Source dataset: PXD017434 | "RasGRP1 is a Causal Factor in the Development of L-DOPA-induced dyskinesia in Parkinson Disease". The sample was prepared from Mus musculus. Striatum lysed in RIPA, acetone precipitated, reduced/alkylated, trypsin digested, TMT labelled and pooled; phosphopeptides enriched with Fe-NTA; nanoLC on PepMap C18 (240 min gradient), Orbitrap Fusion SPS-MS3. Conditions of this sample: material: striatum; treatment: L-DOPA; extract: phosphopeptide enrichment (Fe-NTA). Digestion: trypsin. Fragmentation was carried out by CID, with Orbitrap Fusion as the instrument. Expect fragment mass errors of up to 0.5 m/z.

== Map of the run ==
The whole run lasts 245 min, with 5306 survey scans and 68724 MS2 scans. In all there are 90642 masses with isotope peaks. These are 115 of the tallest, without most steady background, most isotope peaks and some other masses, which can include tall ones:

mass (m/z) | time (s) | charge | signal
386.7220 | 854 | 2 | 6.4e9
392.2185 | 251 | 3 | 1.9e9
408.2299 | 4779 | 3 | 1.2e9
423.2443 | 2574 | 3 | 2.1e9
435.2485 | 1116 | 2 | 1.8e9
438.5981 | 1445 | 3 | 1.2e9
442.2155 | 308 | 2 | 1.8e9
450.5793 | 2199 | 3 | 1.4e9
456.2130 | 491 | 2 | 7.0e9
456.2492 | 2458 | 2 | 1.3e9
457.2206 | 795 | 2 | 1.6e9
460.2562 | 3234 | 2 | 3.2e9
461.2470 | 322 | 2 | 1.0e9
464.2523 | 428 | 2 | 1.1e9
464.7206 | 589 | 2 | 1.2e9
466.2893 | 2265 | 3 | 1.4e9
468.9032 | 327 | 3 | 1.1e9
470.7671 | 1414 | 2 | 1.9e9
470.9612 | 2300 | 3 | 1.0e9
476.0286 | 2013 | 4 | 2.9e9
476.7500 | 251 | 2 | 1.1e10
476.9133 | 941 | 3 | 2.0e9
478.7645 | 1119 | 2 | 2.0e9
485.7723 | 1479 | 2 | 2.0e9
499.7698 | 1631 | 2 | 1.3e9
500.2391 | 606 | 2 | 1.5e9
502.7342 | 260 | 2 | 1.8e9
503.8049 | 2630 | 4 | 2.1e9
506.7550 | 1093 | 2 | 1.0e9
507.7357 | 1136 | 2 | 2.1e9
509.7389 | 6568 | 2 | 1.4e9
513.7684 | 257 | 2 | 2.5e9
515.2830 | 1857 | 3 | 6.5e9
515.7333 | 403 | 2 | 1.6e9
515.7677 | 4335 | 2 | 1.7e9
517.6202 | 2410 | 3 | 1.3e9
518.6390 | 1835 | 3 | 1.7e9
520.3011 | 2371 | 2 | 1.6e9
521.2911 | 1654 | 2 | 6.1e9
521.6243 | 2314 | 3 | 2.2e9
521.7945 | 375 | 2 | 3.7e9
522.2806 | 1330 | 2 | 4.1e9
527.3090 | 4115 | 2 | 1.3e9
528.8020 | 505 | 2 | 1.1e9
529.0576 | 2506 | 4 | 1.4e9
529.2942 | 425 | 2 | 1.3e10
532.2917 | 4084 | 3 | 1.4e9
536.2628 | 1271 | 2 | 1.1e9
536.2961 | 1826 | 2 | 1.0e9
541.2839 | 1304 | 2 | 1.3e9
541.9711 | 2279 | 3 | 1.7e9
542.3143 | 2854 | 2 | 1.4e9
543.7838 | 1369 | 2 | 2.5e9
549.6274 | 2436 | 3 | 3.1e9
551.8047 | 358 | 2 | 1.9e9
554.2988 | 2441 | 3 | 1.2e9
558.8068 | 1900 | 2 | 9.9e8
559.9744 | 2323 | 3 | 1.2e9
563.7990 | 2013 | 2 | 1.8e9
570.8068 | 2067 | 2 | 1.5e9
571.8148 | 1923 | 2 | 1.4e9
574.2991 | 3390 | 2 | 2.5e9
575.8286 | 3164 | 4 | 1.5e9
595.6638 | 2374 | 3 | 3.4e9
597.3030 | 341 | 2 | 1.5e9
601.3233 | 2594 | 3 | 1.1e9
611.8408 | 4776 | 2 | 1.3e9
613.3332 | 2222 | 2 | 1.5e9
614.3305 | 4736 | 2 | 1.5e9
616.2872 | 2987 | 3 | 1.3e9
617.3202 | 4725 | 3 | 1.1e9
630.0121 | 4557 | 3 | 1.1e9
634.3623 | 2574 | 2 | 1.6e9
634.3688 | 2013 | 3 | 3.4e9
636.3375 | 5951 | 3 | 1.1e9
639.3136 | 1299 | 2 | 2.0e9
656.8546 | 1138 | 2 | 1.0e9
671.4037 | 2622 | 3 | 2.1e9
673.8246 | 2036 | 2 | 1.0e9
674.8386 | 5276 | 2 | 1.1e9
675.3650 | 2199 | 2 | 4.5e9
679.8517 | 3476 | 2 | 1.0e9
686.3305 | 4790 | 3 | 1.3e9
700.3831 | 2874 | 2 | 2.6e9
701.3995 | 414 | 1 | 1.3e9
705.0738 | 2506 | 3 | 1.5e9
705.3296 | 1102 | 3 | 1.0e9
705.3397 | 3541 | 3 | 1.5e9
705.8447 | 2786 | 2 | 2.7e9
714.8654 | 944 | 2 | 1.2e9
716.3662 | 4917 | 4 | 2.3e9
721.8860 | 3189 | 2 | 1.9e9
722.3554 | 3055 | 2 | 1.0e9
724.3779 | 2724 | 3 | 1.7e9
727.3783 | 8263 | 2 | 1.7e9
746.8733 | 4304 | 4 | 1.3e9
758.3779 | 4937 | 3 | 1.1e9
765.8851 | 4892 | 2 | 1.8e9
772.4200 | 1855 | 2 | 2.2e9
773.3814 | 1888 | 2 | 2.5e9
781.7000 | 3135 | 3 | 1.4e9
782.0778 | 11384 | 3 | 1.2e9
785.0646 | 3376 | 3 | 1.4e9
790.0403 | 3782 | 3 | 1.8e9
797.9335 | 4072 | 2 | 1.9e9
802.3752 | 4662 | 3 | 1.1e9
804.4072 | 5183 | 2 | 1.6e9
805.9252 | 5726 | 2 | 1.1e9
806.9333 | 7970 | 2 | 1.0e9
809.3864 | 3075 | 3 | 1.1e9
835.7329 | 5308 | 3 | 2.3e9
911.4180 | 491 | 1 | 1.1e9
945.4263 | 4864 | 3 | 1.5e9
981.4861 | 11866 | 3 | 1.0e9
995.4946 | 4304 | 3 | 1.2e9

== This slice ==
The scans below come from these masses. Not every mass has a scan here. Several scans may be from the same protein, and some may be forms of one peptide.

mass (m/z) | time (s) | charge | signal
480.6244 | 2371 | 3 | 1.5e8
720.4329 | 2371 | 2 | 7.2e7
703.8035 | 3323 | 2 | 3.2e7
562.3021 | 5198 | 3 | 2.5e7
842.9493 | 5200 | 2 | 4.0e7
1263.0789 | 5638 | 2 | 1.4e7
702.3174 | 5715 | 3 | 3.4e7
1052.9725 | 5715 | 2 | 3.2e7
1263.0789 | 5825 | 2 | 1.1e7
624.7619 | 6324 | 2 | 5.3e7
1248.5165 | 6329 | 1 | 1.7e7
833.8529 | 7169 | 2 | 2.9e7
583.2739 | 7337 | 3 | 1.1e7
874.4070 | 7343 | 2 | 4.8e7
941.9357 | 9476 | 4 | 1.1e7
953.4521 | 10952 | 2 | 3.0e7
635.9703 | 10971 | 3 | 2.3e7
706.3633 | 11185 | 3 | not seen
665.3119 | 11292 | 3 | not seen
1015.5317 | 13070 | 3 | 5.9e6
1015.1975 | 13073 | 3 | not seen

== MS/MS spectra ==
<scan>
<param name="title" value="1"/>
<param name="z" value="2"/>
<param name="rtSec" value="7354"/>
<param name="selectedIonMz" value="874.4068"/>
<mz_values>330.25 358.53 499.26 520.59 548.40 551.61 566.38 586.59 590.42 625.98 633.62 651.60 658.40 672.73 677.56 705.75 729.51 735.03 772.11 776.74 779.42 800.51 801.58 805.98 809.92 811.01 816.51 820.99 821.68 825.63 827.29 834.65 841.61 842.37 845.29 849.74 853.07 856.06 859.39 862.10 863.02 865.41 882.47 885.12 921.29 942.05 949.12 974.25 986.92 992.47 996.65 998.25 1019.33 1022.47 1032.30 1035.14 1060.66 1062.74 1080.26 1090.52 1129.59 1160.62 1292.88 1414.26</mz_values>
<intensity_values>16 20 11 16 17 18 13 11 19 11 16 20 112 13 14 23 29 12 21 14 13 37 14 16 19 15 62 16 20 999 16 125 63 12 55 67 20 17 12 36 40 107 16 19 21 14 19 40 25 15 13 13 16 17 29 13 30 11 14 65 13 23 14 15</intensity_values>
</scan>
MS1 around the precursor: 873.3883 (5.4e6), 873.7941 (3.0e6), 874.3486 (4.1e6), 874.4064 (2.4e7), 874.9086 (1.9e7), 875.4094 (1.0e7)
Sequence: [+229.1629]-QYS[+79.9663]MEAAPAAPFR [high]
Ions assigned:
658.40  y6
729.51  y7 +A
800.51  y8 +A
1060.66  y10 +ME
1090.52  b7
1129.59  y11-98
590.42  b3-98
1160.62  b9-98
825.63  p-98(2+)
865.41  p-18(2+)
801.58  y8 iso1

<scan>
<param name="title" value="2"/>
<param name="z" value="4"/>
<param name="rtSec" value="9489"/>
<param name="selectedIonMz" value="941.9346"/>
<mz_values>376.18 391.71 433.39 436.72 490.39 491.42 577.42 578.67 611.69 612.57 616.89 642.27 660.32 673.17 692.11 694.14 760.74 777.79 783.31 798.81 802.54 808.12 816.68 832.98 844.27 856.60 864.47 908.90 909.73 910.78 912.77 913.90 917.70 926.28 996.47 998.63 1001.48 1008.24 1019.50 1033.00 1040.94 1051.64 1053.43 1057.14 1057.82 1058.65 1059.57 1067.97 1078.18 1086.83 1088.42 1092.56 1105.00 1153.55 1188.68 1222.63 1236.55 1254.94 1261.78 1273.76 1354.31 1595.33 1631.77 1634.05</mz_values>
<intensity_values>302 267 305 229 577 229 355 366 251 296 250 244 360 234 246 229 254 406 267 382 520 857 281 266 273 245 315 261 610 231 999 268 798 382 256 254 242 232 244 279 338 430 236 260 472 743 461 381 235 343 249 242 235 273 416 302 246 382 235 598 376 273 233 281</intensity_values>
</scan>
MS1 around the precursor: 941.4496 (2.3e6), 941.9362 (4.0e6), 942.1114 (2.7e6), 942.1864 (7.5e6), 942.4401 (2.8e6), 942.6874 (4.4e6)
Sequence: [+229.1629]-HFTEQWYPVTLPTGSGGSGGMGSGGGGGS[+79.9663]GGGSGGK[+229.1629] selected as M+1 [very low]; [+229.1629]-HFTEQWYPVTLPTGS[+79.9663]GGSGGMGSGGGGGSGGGSGGK[+229.1629] selected as M+1 [very low]; [+229.1629]-HFTEQWYPVTLPTGSGGS[+79.9663]GGMGSGGGGGSGGGSGGK[+229.1629] selected as M+1 [very low]; [+229.1629]-HFTEQWYPVTLPTGSGGSGGMGS[+79.9663]GGGGGSGGGSGGK[+229.1629] selected as M+1 [very low]
Ions assigned (first sequence):
433.39  y2 +GK[+229.1629]
490.39  y3 +G
577.42  y4 +S
436.72  b5(2+)
1058.65  b6 +W
611.69  b7(2+) +Y
1631.77  b11
816.68  b11(2+)
1088.42  b18(2+)
1273.76  b23-18(2+)
491.42  y3 iso1
1059.57  b6 iso1

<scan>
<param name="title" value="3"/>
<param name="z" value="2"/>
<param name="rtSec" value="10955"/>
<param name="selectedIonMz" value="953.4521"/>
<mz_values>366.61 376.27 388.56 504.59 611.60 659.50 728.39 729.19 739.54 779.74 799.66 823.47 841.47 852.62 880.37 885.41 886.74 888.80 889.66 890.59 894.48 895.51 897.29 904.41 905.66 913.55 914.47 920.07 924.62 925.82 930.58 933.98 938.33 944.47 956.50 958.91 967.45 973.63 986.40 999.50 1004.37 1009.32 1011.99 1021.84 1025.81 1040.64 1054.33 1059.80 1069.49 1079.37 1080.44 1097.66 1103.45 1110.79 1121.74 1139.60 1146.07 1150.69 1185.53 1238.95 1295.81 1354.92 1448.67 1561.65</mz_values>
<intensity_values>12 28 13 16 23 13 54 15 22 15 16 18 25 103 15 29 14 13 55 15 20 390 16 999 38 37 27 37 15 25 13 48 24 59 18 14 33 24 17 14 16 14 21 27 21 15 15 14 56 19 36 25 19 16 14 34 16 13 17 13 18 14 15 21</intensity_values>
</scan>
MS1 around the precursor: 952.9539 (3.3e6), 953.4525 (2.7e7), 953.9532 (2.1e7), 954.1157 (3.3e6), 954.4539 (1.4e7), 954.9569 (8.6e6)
Sequence: [+229.1629]-DLNSS[+79.9663]IDLQSFMAR [fairly high]; [+229.1629]-DLNS[+79.9663]SIDLQSFMAR [very low]
Ions assigned (first sequence):
611.60  y5
739.54  y6 +Q
852.62  y7 +L
967.45  y8 +D
728.39  b5-98
841.47  b6-98
1069.49  b8-98
904.41  p-98(2+)

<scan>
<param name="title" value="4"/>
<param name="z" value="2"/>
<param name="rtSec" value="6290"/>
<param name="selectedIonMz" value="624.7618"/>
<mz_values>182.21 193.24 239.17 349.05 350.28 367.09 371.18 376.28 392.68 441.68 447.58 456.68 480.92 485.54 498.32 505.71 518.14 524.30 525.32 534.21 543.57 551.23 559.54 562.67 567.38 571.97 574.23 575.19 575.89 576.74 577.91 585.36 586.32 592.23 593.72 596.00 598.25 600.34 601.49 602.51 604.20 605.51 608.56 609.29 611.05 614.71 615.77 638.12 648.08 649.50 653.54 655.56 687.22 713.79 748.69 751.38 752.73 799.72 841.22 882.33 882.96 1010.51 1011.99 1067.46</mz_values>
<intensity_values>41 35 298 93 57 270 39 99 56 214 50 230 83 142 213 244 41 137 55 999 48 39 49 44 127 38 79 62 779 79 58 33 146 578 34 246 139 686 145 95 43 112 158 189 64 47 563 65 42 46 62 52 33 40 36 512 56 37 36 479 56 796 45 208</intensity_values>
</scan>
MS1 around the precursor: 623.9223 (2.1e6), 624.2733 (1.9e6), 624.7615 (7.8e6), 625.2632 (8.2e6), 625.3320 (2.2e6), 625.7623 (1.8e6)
Sequence: [+229.1629]-GPS[+79.9663]AEMQGY [high]
Ions assigned:
182.21  y1 +Y
239.17  y2 +G
367.09  y3 +Q
498.32  y4 +M
551.23  b3 +[+229.1629]-GPS[+79.9663]
751.38  b5 +AE
882.33  b6 +M
1010.51  b7 +Q
1067.46  b8 +G
609.29  y5-18
524.30  b4-98
653.54  b5-98
575.89  p-98(2+)
615.77  p-18(2+)
525.32  b4-98 iso1

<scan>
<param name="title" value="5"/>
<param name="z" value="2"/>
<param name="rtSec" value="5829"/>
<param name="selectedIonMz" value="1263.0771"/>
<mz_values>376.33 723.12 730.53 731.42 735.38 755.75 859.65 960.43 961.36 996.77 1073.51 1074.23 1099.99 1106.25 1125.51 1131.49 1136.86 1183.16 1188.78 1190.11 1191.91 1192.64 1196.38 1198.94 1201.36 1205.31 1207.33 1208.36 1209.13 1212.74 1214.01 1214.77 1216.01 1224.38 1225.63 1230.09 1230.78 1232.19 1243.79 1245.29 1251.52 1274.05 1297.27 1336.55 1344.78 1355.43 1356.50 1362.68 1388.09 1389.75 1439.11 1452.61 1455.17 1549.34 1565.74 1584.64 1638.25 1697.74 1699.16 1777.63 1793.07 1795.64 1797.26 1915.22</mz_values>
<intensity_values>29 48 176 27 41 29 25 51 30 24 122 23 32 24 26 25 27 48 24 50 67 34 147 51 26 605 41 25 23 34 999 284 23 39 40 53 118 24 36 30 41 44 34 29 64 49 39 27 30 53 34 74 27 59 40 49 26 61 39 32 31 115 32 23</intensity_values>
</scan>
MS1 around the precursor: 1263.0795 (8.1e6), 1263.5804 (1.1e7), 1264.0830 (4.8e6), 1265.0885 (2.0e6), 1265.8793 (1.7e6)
Sequence: [+229.1629]-SSPAYC[+57.0215]TS[+79.9663]SSDITEPEQK[+229.1629] [low]; [+229.1629]-SSPAYC[+57.0215]TSSS[+79.9663]DITEPEQK[+229.1629] [very low]; [+229.1629]-SSPAYC[+57.0215]TSS[+79.9663]SDITEPEQK[+229.1629] [very low]; [+229.1629]-SSPAYC[+57.0215]T[+79.9663]SSSDITEPEQK[+229.1629] [very low]
Ions assigned (first sequence):
730.53  y4
960.43  y6 +TE
1073.51  y7 +I
1188.78  y8 +D
1362.68  y10 +SS
735.38  b5
1452.61  b11
1565.74  b12 +I
1795.64  b14 +TE
1344.78  y10-18
1697.74  b14-98
1777.63  b14-18
1214.01  p-98(2+)
731.42  y4 iso1
961.36  y6 iso1

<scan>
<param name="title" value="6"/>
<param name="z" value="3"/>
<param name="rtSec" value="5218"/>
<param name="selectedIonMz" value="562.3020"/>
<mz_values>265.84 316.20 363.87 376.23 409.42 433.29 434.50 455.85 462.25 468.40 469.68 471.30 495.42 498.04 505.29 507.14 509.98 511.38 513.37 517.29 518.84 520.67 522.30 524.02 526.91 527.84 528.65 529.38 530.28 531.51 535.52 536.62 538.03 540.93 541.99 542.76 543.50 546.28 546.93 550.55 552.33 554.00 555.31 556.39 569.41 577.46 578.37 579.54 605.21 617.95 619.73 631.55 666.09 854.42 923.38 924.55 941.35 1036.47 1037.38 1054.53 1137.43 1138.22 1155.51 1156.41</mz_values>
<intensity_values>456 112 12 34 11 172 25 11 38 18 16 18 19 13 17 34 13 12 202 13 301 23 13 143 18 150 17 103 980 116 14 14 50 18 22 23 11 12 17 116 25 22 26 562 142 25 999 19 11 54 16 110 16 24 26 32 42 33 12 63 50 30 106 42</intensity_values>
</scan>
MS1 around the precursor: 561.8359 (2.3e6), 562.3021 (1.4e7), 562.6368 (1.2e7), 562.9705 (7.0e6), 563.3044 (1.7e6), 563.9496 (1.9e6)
Sequence: [+229.1629]-TVS[+79.9663]QESLTPGK[+229.1629] [low]; [+229.1629]-TVSQES[+79.9663]LTPGK[+229.1629] [low]; [+229.1629]-T[+79.9663]VSQESLTPGK[+229.1629] [very low]
Ions assigned (first sequence):
376.23  y1 +K[+229.1629]
433.29  y2 +G
530.28  y3 +P
265.84  y3(2+)
631.55  y4 +T
316.20  y4(2+)
854.42  b5
941.35  b6 +S
1054.53  b7 +L
527.84  b7(2+)
1155.51  b8 +T
578.37  b8(2+)
513.37  y3-17
923.38  b6-18
462.25  b6-18(2+)
1036.47  b7-18
518.84  b7-18(2+)
1137.43  b8-18
529.38  b8-98(2+)
569.41  b8-18(2+)
617.95  b9-18(2+)
556.39  p-18(3+)
1037.38  b7-18 iso1
1156.41  b8 iso1

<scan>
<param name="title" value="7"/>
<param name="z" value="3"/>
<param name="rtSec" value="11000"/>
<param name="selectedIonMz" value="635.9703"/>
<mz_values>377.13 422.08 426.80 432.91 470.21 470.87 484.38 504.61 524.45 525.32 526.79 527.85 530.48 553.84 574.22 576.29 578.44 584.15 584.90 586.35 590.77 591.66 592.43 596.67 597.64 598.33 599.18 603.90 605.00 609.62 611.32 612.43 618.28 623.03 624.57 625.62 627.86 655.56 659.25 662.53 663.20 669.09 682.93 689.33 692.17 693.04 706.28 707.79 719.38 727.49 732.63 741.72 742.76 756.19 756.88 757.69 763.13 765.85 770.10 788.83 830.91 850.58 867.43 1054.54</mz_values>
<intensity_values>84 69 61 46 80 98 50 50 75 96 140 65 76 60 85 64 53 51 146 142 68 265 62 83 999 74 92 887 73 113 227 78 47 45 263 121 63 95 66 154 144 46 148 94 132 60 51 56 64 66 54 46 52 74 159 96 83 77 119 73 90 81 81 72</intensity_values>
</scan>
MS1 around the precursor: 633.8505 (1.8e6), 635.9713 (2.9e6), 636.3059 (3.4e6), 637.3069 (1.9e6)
Sequence: [+229.1629]-DLNSS[+79.9663]IDLQSFMAR [medium]; [+229.1629]-DLNS[+79.9663]SIDLQSFMAR [very low]
Ions assigned (first sequence):
377.13  y3 +MAR
524.45  y4 +F
611.32  y5 +S
426.80  y7(2+) +LQ
484.38  y8(2+) +D
624.57  y10(2+) +S[+79.9663]I
1054.54  b7
692.17  b10(2+) +LQS
830.91  b12(2+) +FM
599.18  b9-98(2+)
682.93  b10-18(2+)
612.43  y5 iso1

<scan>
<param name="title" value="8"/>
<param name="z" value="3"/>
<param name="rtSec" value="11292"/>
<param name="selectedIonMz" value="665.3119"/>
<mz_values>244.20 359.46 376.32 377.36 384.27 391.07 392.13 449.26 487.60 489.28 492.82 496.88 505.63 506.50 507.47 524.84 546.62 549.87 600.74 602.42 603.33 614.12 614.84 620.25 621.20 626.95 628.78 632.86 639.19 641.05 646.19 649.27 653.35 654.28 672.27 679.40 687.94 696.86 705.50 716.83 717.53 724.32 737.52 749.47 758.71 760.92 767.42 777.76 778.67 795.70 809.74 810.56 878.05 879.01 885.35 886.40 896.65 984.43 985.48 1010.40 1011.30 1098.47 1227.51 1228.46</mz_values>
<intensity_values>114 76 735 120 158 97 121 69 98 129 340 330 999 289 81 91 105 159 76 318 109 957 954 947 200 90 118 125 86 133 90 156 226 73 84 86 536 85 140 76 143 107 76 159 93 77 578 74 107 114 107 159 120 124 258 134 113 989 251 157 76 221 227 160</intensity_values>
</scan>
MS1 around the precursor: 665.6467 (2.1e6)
Sequence: [+229.1629]-S[+79.9663]MEDLVNEFDEK[+229.1629] [high]
Ions assigned:
376.32  y1 +K[+229.1629]
620.25  y3 +DE
767.42  y4 +F
384.27  y4(2+)
1010.40  y6 +NE
505.63  y6(2+)
885.35  b5
984.43  b6 +V
492.82  b6(2+)
1098.47  b7 +N
549.87  b7(2+)
1227.51  b8 +E
614.12  b8(2+)
687.94  b9(2+) +F
809.74  b11(2+) +DE
496.88  y6-18(2+)
639.19  b3-18
760.92  b11-98(2+)
632.86  p-98(3+)
377.36  y1 iso1
621.20  y3 iso1
886.40  b5 iso1
985.48  b6 iso1
1011.30  y6 iso1
1228.46  b8 iso1

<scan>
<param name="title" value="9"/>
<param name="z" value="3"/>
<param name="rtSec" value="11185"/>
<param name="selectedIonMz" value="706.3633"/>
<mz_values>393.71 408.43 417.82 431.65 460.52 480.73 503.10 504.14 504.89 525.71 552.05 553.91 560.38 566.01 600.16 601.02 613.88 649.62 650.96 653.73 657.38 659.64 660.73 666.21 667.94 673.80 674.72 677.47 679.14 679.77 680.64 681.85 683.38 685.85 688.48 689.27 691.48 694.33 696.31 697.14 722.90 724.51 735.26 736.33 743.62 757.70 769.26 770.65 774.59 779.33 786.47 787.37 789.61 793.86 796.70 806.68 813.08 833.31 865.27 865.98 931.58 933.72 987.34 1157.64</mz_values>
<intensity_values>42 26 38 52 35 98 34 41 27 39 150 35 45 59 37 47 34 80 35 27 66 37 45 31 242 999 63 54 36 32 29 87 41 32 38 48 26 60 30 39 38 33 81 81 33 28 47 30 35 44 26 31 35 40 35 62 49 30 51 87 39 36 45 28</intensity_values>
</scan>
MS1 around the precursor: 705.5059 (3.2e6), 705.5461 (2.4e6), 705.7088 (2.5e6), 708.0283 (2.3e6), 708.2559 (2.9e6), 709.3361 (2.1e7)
Sequence: [+229.1629]-RFS[+79.9663]MEGISNILQSGIR [high]
Ions assigned:
786.47  y7
1157.64  y11
480.73  b5(2+)
673.80  p-98(3+)

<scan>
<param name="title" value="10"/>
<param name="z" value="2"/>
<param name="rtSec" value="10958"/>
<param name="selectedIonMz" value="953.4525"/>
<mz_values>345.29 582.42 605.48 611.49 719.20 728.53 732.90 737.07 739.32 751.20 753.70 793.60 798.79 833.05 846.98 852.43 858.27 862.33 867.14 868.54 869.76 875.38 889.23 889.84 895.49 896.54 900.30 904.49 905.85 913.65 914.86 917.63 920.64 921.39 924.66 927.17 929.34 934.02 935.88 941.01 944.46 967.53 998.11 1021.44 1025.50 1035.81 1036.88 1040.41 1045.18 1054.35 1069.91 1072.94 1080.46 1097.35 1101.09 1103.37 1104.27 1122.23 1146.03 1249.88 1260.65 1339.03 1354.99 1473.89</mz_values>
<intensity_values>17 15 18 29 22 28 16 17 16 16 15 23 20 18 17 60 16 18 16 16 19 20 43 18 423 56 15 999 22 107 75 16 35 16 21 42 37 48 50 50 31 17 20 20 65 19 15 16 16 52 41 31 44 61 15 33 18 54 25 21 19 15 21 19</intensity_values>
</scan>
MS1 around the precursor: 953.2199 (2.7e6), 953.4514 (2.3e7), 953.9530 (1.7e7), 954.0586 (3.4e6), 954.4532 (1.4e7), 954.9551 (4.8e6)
Sequence: [+229.1629]-DLNS[+79.9663]SIDLQSFMAR [low]; [+229.1629]-DLNSS[+79.9663]IDLQSFMAR [low]
Ions assigned (first sequence):
611.49  y5
852.43  y7 +LQ
1080.46  y9 +ID
1054.35  b7
728.53  b5-98
904.49  p-98(2+)
944.46  p-18(2+)

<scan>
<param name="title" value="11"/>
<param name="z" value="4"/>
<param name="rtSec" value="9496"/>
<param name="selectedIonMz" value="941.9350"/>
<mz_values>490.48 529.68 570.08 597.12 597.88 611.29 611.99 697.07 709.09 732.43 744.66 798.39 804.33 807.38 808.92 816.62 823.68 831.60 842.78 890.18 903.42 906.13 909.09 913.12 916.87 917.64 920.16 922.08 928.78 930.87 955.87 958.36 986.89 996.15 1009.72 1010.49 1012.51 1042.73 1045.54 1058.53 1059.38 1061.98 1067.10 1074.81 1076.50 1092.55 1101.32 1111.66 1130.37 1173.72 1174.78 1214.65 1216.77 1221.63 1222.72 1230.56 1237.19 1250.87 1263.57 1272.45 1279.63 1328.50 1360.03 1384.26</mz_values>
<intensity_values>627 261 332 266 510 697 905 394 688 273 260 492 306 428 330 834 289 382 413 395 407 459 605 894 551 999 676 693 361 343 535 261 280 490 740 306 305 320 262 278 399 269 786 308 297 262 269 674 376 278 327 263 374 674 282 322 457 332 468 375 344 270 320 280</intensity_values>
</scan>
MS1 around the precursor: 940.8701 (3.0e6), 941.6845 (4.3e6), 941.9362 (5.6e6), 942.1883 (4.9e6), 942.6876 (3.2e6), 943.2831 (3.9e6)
Sequence: [+229.1629]-HFTEQWYPVTLPTGSGGSGGMGSGGGGGS[+79.9663]GGGSGGK[+229.1629] selected as M+1 [very low]; [+229.1629]-HFTEQWYPVTLPTGSGGSGGMGSGGGGGSGGGS[+79.9663]GGK[+229.1629] selected as M+1 [very low]; [+229.1629]-HFTEQWYPVTLPTGSGGS[+79.9663]GGMGSGGGGGSGGGSGGK[+229.1629] selected as M+1 [very low]; [+229.1629]-HFTEQWYPVTLPTGS[+79.9663]GGSGGMGSGGGGGSGGGSGGK[+229.1629] selected as M+1 [very low]
Ions assigned (first sequence):
490.48  y3 +GGK[+229.1629]
1067.10  y25(2+)
1272.45  y29(2+)
1058.53  b6
529.68  b6(2+)
1221.63  b7 +Y
611.29  b7(2+)
816.62  b11(2+)
1045.54  y12-98
1214.65  y28-18(2+)
917.64  p-98(4+)
1222.72  b7 iso1

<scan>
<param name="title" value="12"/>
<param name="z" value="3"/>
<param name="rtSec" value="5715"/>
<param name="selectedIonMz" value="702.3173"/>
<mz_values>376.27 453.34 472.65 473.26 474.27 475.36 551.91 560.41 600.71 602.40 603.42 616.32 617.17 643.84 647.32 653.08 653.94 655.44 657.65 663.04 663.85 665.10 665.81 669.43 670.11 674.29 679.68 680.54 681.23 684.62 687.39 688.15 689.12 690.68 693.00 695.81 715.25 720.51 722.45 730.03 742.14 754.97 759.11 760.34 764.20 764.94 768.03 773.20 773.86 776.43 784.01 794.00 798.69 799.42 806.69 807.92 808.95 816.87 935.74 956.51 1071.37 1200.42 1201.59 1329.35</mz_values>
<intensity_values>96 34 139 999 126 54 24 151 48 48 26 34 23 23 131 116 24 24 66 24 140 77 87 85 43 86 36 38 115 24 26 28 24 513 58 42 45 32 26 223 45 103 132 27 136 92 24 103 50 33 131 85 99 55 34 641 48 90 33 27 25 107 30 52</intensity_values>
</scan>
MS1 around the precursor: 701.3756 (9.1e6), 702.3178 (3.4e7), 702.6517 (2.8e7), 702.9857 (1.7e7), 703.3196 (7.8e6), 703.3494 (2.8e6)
Sequence: [+229.1629]-EMLAS[+79.9663]DDEEESSPK[+229.1629] [high]
Ions assigned:
376.27  y1 +K[+229.1629]
473.26  y2 +P
560.41  y3 +S
647.32  y4 +S
776.43  y5 +E
453.34  y6(2+) +E
674.29  b4
1071.37  b7 +S[+79.9663]DD
1200.42  b8 +E
600.71  b8(2+)
1329.35  b9 +E
730.03  b10(2+) +E
773.20  b11(2+) +S
816.87  b12(2+) +S
551.91  b8-98(2+)
616.32  b9-98(2+)
681.23  b10-98(2+)
764.20  b11-18(2+)
807.92  b12-18(2+)
474.27  y2 iso1
1201.59  b8 iso1

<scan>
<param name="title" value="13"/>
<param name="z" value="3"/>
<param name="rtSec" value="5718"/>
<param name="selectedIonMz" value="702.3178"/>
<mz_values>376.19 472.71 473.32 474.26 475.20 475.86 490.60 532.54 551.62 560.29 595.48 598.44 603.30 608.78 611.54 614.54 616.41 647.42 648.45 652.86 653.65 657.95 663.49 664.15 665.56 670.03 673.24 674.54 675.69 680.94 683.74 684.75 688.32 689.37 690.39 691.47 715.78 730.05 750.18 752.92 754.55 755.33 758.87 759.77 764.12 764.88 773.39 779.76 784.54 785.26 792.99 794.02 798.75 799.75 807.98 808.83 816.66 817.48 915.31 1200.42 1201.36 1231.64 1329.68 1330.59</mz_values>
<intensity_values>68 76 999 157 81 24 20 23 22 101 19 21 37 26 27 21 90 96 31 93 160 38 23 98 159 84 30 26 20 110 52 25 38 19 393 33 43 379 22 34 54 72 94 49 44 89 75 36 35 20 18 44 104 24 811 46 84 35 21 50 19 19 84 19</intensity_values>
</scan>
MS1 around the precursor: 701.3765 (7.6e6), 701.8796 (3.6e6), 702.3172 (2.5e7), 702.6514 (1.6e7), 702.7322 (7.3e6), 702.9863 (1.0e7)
The same precursor as scan 12 and at about the same time. Recurring here: that scan's b8, b9, b10(2+), b11(2+), y1, y2, y3 and y4.
Sequence: [+229.1629]-EMLAS[+79.9663]DDEEESSPK[+229.1629] [high]
Ions assigned:
376.19  y1 +K[+229.1629]
473.32  y2 +P
560.29  y3 +S
647.42  y4 +S
603.30  b3 +[+229.1629]-EML
674.54  b4 +A
1200.42  b8
1329.68  b9 +E
665.56  b9(2+)
730.05  b10(2+) +E
773.39  b11(2+) +S
1231.64  b9-98
616.41  b9-98(2+)
680.94  b10-98(2+)
807.98  b12-18(2+)
816.66  b13-98(2+) or b12(2+)
670.03  p-98(3+)
474.26  y2 iso1
648.45  y4 iso1
1201.36  b8 iso1
1330.59  b9 iso1

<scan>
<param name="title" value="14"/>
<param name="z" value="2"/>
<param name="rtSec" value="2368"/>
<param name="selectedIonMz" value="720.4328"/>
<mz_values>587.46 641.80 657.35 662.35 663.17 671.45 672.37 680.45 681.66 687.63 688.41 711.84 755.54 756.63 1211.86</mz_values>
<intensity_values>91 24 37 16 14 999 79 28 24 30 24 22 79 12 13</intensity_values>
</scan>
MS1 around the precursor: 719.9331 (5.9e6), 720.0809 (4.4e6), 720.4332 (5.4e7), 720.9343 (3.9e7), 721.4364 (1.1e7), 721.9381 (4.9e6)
Sequence: [+229.1629]-K[+229.1629]S[+79.9663]VPGGK[+229.1629] [fairly high]
Ions assigned:
587.46  b1 or y4
671.45  p-98(2+)

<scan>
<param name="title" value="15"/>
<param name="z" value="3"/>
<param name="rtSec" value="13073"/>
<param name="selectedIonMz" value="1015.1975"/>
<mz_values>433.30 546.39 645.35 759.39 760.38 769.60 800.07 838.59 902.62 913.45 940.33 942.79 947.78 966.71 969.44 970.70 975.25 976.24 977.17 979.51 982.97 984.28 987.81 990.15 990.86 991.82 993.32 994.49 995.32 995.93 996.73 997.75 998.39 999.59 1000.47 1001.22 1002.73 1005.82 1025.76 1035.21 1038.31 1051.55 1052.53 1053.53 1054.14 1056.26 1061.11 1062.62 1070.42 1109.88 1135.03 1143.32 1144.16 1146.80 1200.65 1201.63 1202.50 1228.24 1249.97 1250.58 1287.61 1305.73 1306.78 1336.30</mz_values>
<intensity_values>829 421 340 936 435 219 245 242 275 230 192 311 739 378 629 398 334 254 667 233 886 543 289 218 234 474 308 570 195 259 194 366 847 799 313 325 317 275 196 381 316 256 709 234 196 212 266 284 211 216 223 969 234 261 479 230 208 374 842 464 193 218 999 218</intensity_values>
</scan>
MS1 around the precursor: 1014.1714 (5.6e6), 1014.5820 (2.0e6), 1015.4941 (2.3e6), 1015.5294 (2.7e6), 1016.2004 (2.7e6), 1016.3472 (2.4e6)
Sequence: [+229.1629]-TGQGDAPLTPPT[+79.9663]PVDLDLDWVLGK[+229.1629] [medium]; [+229.1629]-TGQGDAPLT[+79.9663]PPTPVDLDLDWVLGK[+229.1629] [very low]
Ions assigned (first sequence):
433.30  y2 +GK[+229.1629]
546.39  y3 +L
645.35  y4 +V
1287.61  y9
800.07  y12(2+) +PVD
987.81  y15(2+) +PPT[+79.9663]
1038.31  y16(2+) +T
1143.32  y18(2+) +PL
759.39  b6
969.44  b8 +PL
993.32  b17(2+)
1249.97  b21(2+)
1052.53  b9-18
982.97  p-98(3+)
760.38  b6 iso1

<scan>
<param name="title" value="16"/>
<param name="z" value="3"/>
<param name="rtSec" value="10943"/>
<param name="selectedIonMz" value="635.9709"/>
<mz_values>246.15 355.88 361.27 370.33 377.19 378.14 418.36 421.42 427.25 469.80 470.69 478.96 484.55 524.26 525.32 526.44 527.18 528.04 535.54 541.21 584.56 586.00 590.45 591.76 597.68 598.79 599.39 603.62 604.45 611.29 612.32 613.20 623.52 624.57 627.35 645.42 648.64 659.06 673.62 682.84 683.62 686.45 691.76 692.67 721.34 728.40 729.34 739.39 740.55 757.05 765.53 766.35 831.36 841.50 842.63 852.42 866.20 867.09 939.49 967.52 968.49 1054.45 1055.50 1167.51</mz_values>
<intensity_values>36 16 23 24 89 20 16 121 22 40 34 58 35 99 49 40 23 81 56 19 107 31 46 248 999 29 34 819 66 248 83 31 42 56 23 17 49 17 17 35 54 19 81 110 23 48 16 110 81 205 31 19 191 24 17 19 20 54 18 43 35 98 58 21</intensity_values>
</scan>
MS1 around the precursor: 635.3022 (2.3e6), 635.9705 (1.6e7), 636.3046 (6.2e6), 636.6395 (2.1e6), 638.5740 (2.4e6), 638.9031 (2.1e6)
Same neutral mass as scan 3, in a different charge state and at about the same time. The peaks in common include that scan's y5, y6, y7 and y8.
Sequence: [+229.1629]-DLNSS[+79.9663]IDLQSFMAR [medium]; [+229.1629]-DLNS[+79.9663]SIDLQSFMAR [very low]
Ions assigned (first sequence):
246.15  y2 +AR
377.19  y3 +M
524.26  y4 +F
611.29  y5 +S
739.39  y6 +Q
370.33  y6(2+)
852.42  y7 +L
967.52  y8 +D
1054.45  b7
528.04  b7(2+)
1167.51  b8 +L
584.56  b8(2+)
691.76  b10(2+) +QS
765.53  b11(2+) +F
831.36  b12(2+) +M
721.34  y6-18
728.40  b5-98
841.50  b6-98
421.42  b6-98(2+)
478.96  b7-98(2+)
599.39  b9-98(2+)
682.84  b10-18(2+)
603.62  p-98(3+)
378.14  y3 iso1
612.32  y5 iso1
729.34  b5-98 iso1
842.63  b6-98 iso1
1055.50  b7 iso1

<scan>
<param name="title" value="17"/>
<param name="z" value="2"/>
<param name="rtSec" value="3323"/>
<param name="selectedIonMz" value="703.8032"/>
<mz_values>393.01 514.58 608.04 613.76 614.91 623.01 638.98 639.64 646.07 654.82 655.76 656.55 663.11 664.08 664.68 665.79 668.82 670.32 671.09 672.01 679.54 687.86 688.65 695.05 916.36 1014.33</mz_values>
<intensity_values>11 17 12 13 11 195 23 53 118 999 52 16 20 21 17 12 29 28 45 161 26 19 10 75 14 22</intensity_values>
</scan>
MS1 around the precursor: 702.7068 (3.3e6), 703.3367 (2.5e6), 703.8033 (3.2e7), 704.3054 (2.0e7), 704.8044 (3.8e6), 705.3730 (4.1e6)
Sequence: [+229.1629]-GLNS[+79.9663]SMDM[+15.9949]AR [low]; [+229.1629]-GLNSS[+79.9663]MDM[+15.9949]AR [low]
Ions assigned (first sequence):
1014.33  b7
664.08  b4-17
670.32  b5-98
916.36  b7-98
654.82  p-98(2+)

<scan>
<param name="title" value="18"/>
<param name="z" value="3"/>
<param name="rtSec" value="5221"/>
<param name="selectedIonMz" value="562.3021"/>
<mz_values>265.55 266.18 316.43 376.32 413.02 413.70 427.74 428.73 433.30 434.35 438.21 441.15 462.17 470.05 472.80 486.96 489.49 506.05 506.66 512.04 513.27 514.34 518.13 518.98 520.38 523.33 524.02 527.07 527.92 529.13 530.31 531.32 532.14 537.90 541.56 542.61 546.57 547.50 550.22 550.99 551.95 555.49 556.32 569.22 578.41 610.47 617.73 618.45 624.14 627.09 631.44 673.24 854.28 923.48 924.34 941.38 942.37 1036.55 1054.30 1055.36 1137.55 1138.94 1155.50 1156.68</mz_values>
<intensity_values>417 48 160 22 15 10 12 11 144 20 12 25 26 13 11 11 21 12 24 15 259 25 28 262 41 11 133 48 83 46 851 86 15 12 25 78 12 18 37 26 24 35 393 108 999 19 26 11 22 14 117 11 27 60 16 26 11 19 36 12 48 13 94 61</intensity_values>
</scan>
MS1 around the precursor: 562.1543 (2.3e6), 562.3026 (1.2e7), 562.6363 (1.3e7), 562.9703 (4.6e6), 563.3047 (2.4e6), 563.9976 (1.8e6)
Sequence: [+229.1629]-TVS[+79.9663]QESLTPGK[+229.1629] [fairly high]; [+229.1629]-T[+79.9663]VSQESLTPGK[+229.1629] [very low]
Ions assigned (first sequence):
376.32  y1 +K[+229.1629]
433.30  y2 +G
530.31  y3 +P
265.55  y3(2+)
631.44  y4 +T
316.43  y4(2+)
854.28  b5
941.38  b6 +S
527.92  b7(2+) +L
1155.50  b8 +T
578.41  b8(2+)
513.27  y3-17
462.17  b6-18(2+)
518.98  b7-18(2+)
1137.55  b8-18
617.73  b9-18(2+)
569.22  a3 or b8-18(2+)
556.32  p-18(3+)
434.35  y2 iso1
514.34  y3-17 iso1
531.32  y3 iso1
942.37  b6 iso1
1156.68  b8 iso1

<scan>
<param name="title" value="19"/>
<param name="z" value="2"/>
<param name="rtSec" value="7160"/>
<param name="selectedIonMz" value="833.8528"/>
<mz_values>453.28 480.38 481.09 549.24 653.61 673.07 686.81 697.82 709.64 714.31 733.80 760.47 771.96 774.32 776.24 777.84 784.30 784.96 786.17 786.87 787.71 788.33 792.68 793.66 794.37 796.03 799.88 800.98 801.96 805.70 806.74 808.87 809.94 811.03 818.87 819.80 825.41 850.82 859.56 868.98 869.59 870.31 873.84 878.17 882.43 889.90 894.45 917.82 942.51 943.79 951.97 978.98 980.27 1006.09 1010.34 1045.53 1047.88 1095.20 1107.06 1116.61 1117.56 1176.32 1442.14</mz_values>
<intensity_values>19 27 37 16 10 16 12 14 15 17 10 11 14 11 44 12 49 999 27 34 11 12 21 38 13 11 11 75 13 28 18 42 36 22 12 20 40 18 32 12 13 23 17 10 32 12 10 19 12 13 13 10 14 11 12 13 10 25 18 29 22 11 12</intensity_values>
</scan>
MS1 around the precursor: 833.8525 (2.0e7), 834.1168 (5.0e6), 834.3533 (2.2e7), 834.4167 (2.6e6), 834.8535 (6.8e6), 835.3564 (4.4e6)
Sequence: [+229.1629]-GPS[+79.9663]AEMQGYMMR [fairly high]
Ions assigned:
1116.61  y9
882.43  b6
453.28  b3-98
784.30  b6-98
784.96  p-98(2+)
1117.56  y9 iso1

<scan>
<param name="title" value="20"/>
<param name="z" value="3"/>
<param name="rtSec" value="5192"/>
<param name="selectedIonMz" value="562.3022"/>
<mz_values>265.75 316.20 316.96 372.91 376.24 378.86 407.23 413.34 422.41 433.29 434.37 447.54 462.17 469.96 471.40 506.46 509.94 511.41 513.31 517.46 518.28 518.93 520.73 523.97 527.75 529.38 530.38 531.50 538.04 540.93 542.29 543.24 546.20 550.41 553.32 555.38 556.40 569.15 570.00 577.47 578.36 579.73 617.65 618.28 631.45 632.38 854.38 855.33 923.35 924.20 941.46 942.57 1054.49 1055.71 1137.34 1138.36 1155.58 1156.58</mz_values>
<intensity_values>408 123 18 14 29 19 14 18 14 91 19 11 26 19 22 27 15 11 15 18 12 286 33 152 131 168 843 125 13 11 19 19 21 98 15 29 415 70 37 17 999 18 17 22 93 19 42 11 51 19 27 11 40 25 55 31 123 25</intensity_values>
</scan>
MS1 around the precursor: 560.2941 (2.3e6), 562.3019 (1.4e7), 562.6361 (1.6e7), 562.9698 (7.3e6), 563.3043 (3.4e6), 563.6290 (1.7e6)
Same precursor as scan 18 and at about the same time. Shared peaks include scan 18's b8, b8(2+), y1, y2, y3, y3(2+), y4 and y4(2+).
Sequence: [+229.1629]-TVS[+79.9663]QESLTPGK[+229.1629] [medium]; [+229.1629]-T[+79.9663]VSQESLTPGK[+229.1629] [very low]; [+229.1629]-TVSQES[+79.9663]LTPGK[+229.1629] [very low]
Ions assigned (first sequence):
376.24  y1 +K[+229.1629]
433.29  y2 +G
530.38  y3 +P
265.75  y3(2+)
631.45  y4 +T
316.20  y4(2+)
854.38  b5
941.46  b6 +S
471.40  b6(2+)
1054.49  b7 +L
527.75  b7(2+)
1155.58  b8 +T
578.36  b8(2+)
923.35  b6-18
462.17  b6-18(2+)
518.93  b7-18(2+)
529.38  b8-98(2+)
556.40  p-18(3+)
434.37  y2 iso1
531.50  y3 iso1
632.38  y4 iso1
855.33  b5 iso1
924.20  b6-18 iso1
942.57  b6 iso1
1156.58  b8 iso1

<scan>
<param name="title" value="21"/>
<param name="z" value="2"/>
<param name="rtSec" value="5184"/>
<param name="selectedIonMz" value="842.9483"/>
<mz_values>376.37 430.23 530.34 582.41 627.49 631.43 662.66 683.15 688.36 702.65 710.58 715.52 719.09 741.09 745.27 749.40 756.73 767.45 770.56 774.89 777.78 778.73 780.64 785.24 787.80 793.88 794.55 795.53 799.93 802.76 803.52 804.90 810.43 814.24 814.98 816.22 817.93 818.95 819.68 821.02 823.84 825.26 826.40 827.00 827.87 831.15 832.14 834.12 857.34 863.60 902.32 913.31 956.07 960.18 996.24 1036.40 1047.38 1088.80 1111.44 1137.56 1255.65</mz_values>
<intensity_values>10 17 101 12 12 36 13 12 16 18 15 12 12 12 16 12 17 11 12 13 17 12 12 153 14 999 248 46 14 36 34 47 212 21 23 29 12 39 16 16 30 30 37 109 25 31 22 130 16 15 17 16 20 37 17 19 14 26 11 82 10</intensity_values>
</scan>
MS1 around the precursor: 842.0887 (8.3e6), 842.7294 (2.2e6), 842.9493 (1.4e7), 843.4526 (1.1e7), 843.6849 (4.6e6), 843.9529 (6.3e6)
Sequence: [+229.1629]-TVS[+79.9663]QESLTPGK[+229.1629] [fairly high]; [+229.1629]-TVSQES[+79.9663]LTPGK[+229.1629] [very low]
Ions assigned (first sequence):
530.34  y3 +PGK[+229.1629]
631.43  y4 +T
1088.80  y8
1137.56  b8-18
826.40  a5
793.88  p-98(2+)
834.12  p-18(2+)

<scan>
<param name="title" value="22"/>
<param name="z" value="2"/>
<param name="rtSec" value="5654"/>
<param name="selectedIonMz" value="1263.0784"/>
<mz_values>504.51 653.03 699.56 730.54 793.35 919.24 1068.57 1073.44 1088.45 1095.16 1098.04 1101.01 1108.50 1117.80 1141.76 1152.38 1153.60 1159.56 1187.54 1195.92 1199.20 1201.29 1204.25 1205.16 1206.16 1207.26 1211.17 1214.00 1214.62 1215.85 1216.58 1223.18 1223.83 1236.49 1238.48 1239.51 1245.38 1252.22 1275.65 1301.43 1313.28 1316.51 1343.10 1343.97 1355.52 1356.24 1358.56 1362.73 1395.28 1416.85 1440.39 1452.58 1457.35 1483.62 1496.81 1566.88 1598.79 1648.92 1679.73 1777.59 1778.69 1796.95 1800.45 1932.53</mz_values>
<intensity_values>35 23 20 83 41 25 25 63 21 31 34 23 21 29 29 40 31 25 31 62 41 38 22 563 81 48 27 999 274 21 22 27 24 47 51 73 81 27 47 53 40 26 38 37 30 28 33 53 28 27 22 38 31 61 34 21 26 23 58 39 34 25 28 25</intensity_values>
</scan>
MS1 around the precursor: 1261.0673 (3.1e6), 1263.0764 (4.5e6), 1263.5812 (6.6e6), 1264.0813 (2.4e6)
Sequence: [+229.1629]-SS[+79.9663]PAYC[+57.0215]TSSSDITEPEQK[+229.1629] [low]; [+229.1629]-S[+79.9663]SPAYC[+57.0215]TSSSDITEPEQK[+229.1629] [very low]; [+229.1629]-SSPAYC[+57.0215]TS[+79.9663]SSDITEPEQK[+229.1629] [very low]; [+229.1629]-SSPAYC[+57.0215]T[+79.9663]SSSDITEPEQK[+229.1629] [very low]
Ions assigned (first sequence):
730.54  y4
1275.65  y9
1362.73  y10 +S
1452.58  b11
1239.51  b10-98
1214.00  p-98(2+)

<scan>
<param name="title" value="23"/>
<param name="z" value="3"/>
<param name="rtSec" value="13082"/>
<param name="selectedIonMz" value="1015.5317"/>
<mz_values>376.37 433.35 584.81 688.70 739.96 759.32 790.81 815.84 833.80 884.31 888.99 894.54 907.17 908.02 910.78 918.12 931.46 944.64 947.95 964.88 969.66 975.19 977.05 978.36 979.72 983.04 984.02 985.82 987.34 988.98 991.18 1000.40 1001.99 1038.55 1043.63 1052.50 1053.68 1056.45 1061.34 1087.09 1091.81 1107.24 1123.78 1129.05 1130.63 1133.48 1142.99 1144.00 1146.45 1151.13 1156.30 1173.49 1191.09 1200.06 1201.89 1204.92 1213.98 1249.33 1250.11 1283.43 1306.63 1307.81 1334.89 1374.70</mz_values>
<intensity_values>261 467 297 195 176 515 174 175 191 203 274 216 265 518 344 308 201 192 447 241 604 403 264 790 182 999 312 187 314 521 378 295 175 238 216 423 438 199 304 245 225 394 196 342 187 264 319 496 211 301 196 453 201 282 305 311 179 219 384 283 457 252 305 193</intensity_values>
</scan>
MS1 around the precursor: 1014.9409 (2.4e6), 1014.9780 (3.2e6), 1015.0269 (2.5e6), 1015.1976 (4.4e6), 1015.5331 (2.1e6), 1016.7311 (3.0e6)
Sequence: [+229.1629]-TGQGDAPLTPPT[+79.9663]PVDLDLDWVLGK[+229.1629] selected as M+1 [medium]; [+229.1629]-TGQGDAPLT[+79.9663]PPTPVDLDLDWVLGK[+229.1629] selected as M+1 [very low]
Ions assigned (first sequence):
376.37  y1 +K[+229.1629]
433.35  y2 +G
987.34  y15(2+)
1142.99  y18(2+) +PLT
759.32  b6
969.66  b8 +PL
1107.24  b19(2+)
1200.06  b20(2+) +W
1306.63  b22(2+) +VL
1334.89  b23(2+) +G
1151.13  b20-98(2+)
1191.09  b20-18(2+)

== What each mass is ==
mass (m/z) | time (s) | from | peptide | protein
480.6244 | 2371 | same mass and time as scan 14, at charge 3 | [+229.1629]-K[+229.1629]S[+79.9663]VPGGK[+229.1629] | Syngap1
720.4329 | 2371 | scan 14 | [+229.1629]-K[+229.1629]S[+79.9663]VPGGK[+229.1629] | Syngap1
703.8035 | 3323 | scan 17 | [+229.1629]-GLNS[+79.9663]SMDM[+15.9949]AR (site uncertain) | Syngap1
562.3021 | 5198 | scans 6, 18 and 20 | [+229.1629]-TVS[+79.9663]QESLTPGK[+229.1629] (site uncertain) | Nexn
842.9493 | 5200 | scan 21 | [+229.1629]-TVS[+79.9663]QESLTPGK[+229.1629] (site uncertain) | Nexn
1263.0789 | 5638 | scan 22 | [+229.1629]-SS[+79.9663]PAYC[+57.0215]TSSSDITEPEQK[+229.1629] (site uncertain) | Syngap1
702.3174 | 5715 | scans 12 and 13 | [+229.1629]-EMLAS[+79.9663]DDEEESSPK[+229.1629] | Nexn
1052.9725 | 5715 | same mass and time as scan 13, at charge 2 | [+229.1629]-EMLAS[+79.9663]DDEEESSPK[+229.1629] | Nexn
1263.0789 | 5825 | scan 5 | [+229.1629]-SSPAYC[+57.0215]TS[+79.9663]SSDITEPEQK[+229.1629] (site uncertain) | Syngap1
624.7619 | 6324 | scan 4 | [+229.1629]-GPS[+79.9663]AEMQGY | Syngap1
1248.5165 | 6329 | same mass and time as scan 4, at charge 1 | [+229.1629]-GPS[+79.9663]AEMQGY | Syngap1
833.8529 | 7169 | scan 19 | [+229.1629]-GPS[+79.9663]AEMQGYMMR | Syngap1
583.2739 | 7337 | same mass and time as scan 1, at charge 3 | [+229.1629]-QYS[+79.9663]MEAAPAAPFR | Syngap1
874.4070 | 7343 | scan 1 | [+229.1629]-QYS[+79.9663]MEAAPAAPFR | Syngap1
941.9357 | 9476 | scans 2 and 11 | [+229.1629]-HFTEQWYPVTLPTGSGGSGGMGSGGGGGS[+79.9663]GGGSGGK[+229.1629] selected as M+1 (only a guess) | Syngap1, if the peptide is right
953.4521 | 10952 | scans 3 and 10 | [+229.1629]-DLNSS[+79.9663]IDLQSFMAR (site uncertain) | Syngap1
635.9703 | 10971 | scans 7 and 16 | [+229.1629]-DLNSS[+79.9663]IDLQSFMAR (site uncertain) | Syngap1
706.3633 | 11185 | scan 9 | [+229.1629]-RFS[+79.9663]MEGISNILQSGIR | Fez1
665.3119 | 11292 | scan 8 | [+229.1629]-S[+79.9663]MEDLVNEFDEK[+229.1629] | Fez1
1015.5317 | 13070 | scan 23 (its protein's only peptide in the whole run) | [+229.1629]-TGQGDAPLTPPT[+79.9663]PVDLDLDWVLGK[+229.1629] selected as M+1 (site uncertain) | Pfas (rests on one peptide)
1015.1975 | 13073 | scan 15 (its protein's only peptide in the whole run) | [+229.1629]-TGQGDAPLTPPT[+79.9663]PVDLDLDWVLGK[+229.1629] (site uncertain) | Pfas (rests on one peptide)

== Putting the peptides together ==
- Scans 1, 3, 4, 5, 7, 10, 14, 16, 17, 19 and 22: 7 peptides of Ras/Rap GTPase-activating protein SynGAP (Syngap1, F6SEU4). These scans cover residues 108-127, 750-785 and 816-833 of its 1340 residues. Scans 2 and 11 may belong here too.
- Scans 6, 12, 13, 18, 20 and 21: 2 peptides of Nexilin (Nexn, Q7TPW1). These scans cover residues 12-25 and 294-304 of its 607 residues.
- Scans 8 and 9: 2 peptides of Fasciculation and elongation protein zeta-1 (Fez1, Q8K0X8). These scans cover residues 58-69 and 314-329 of its 392 residues.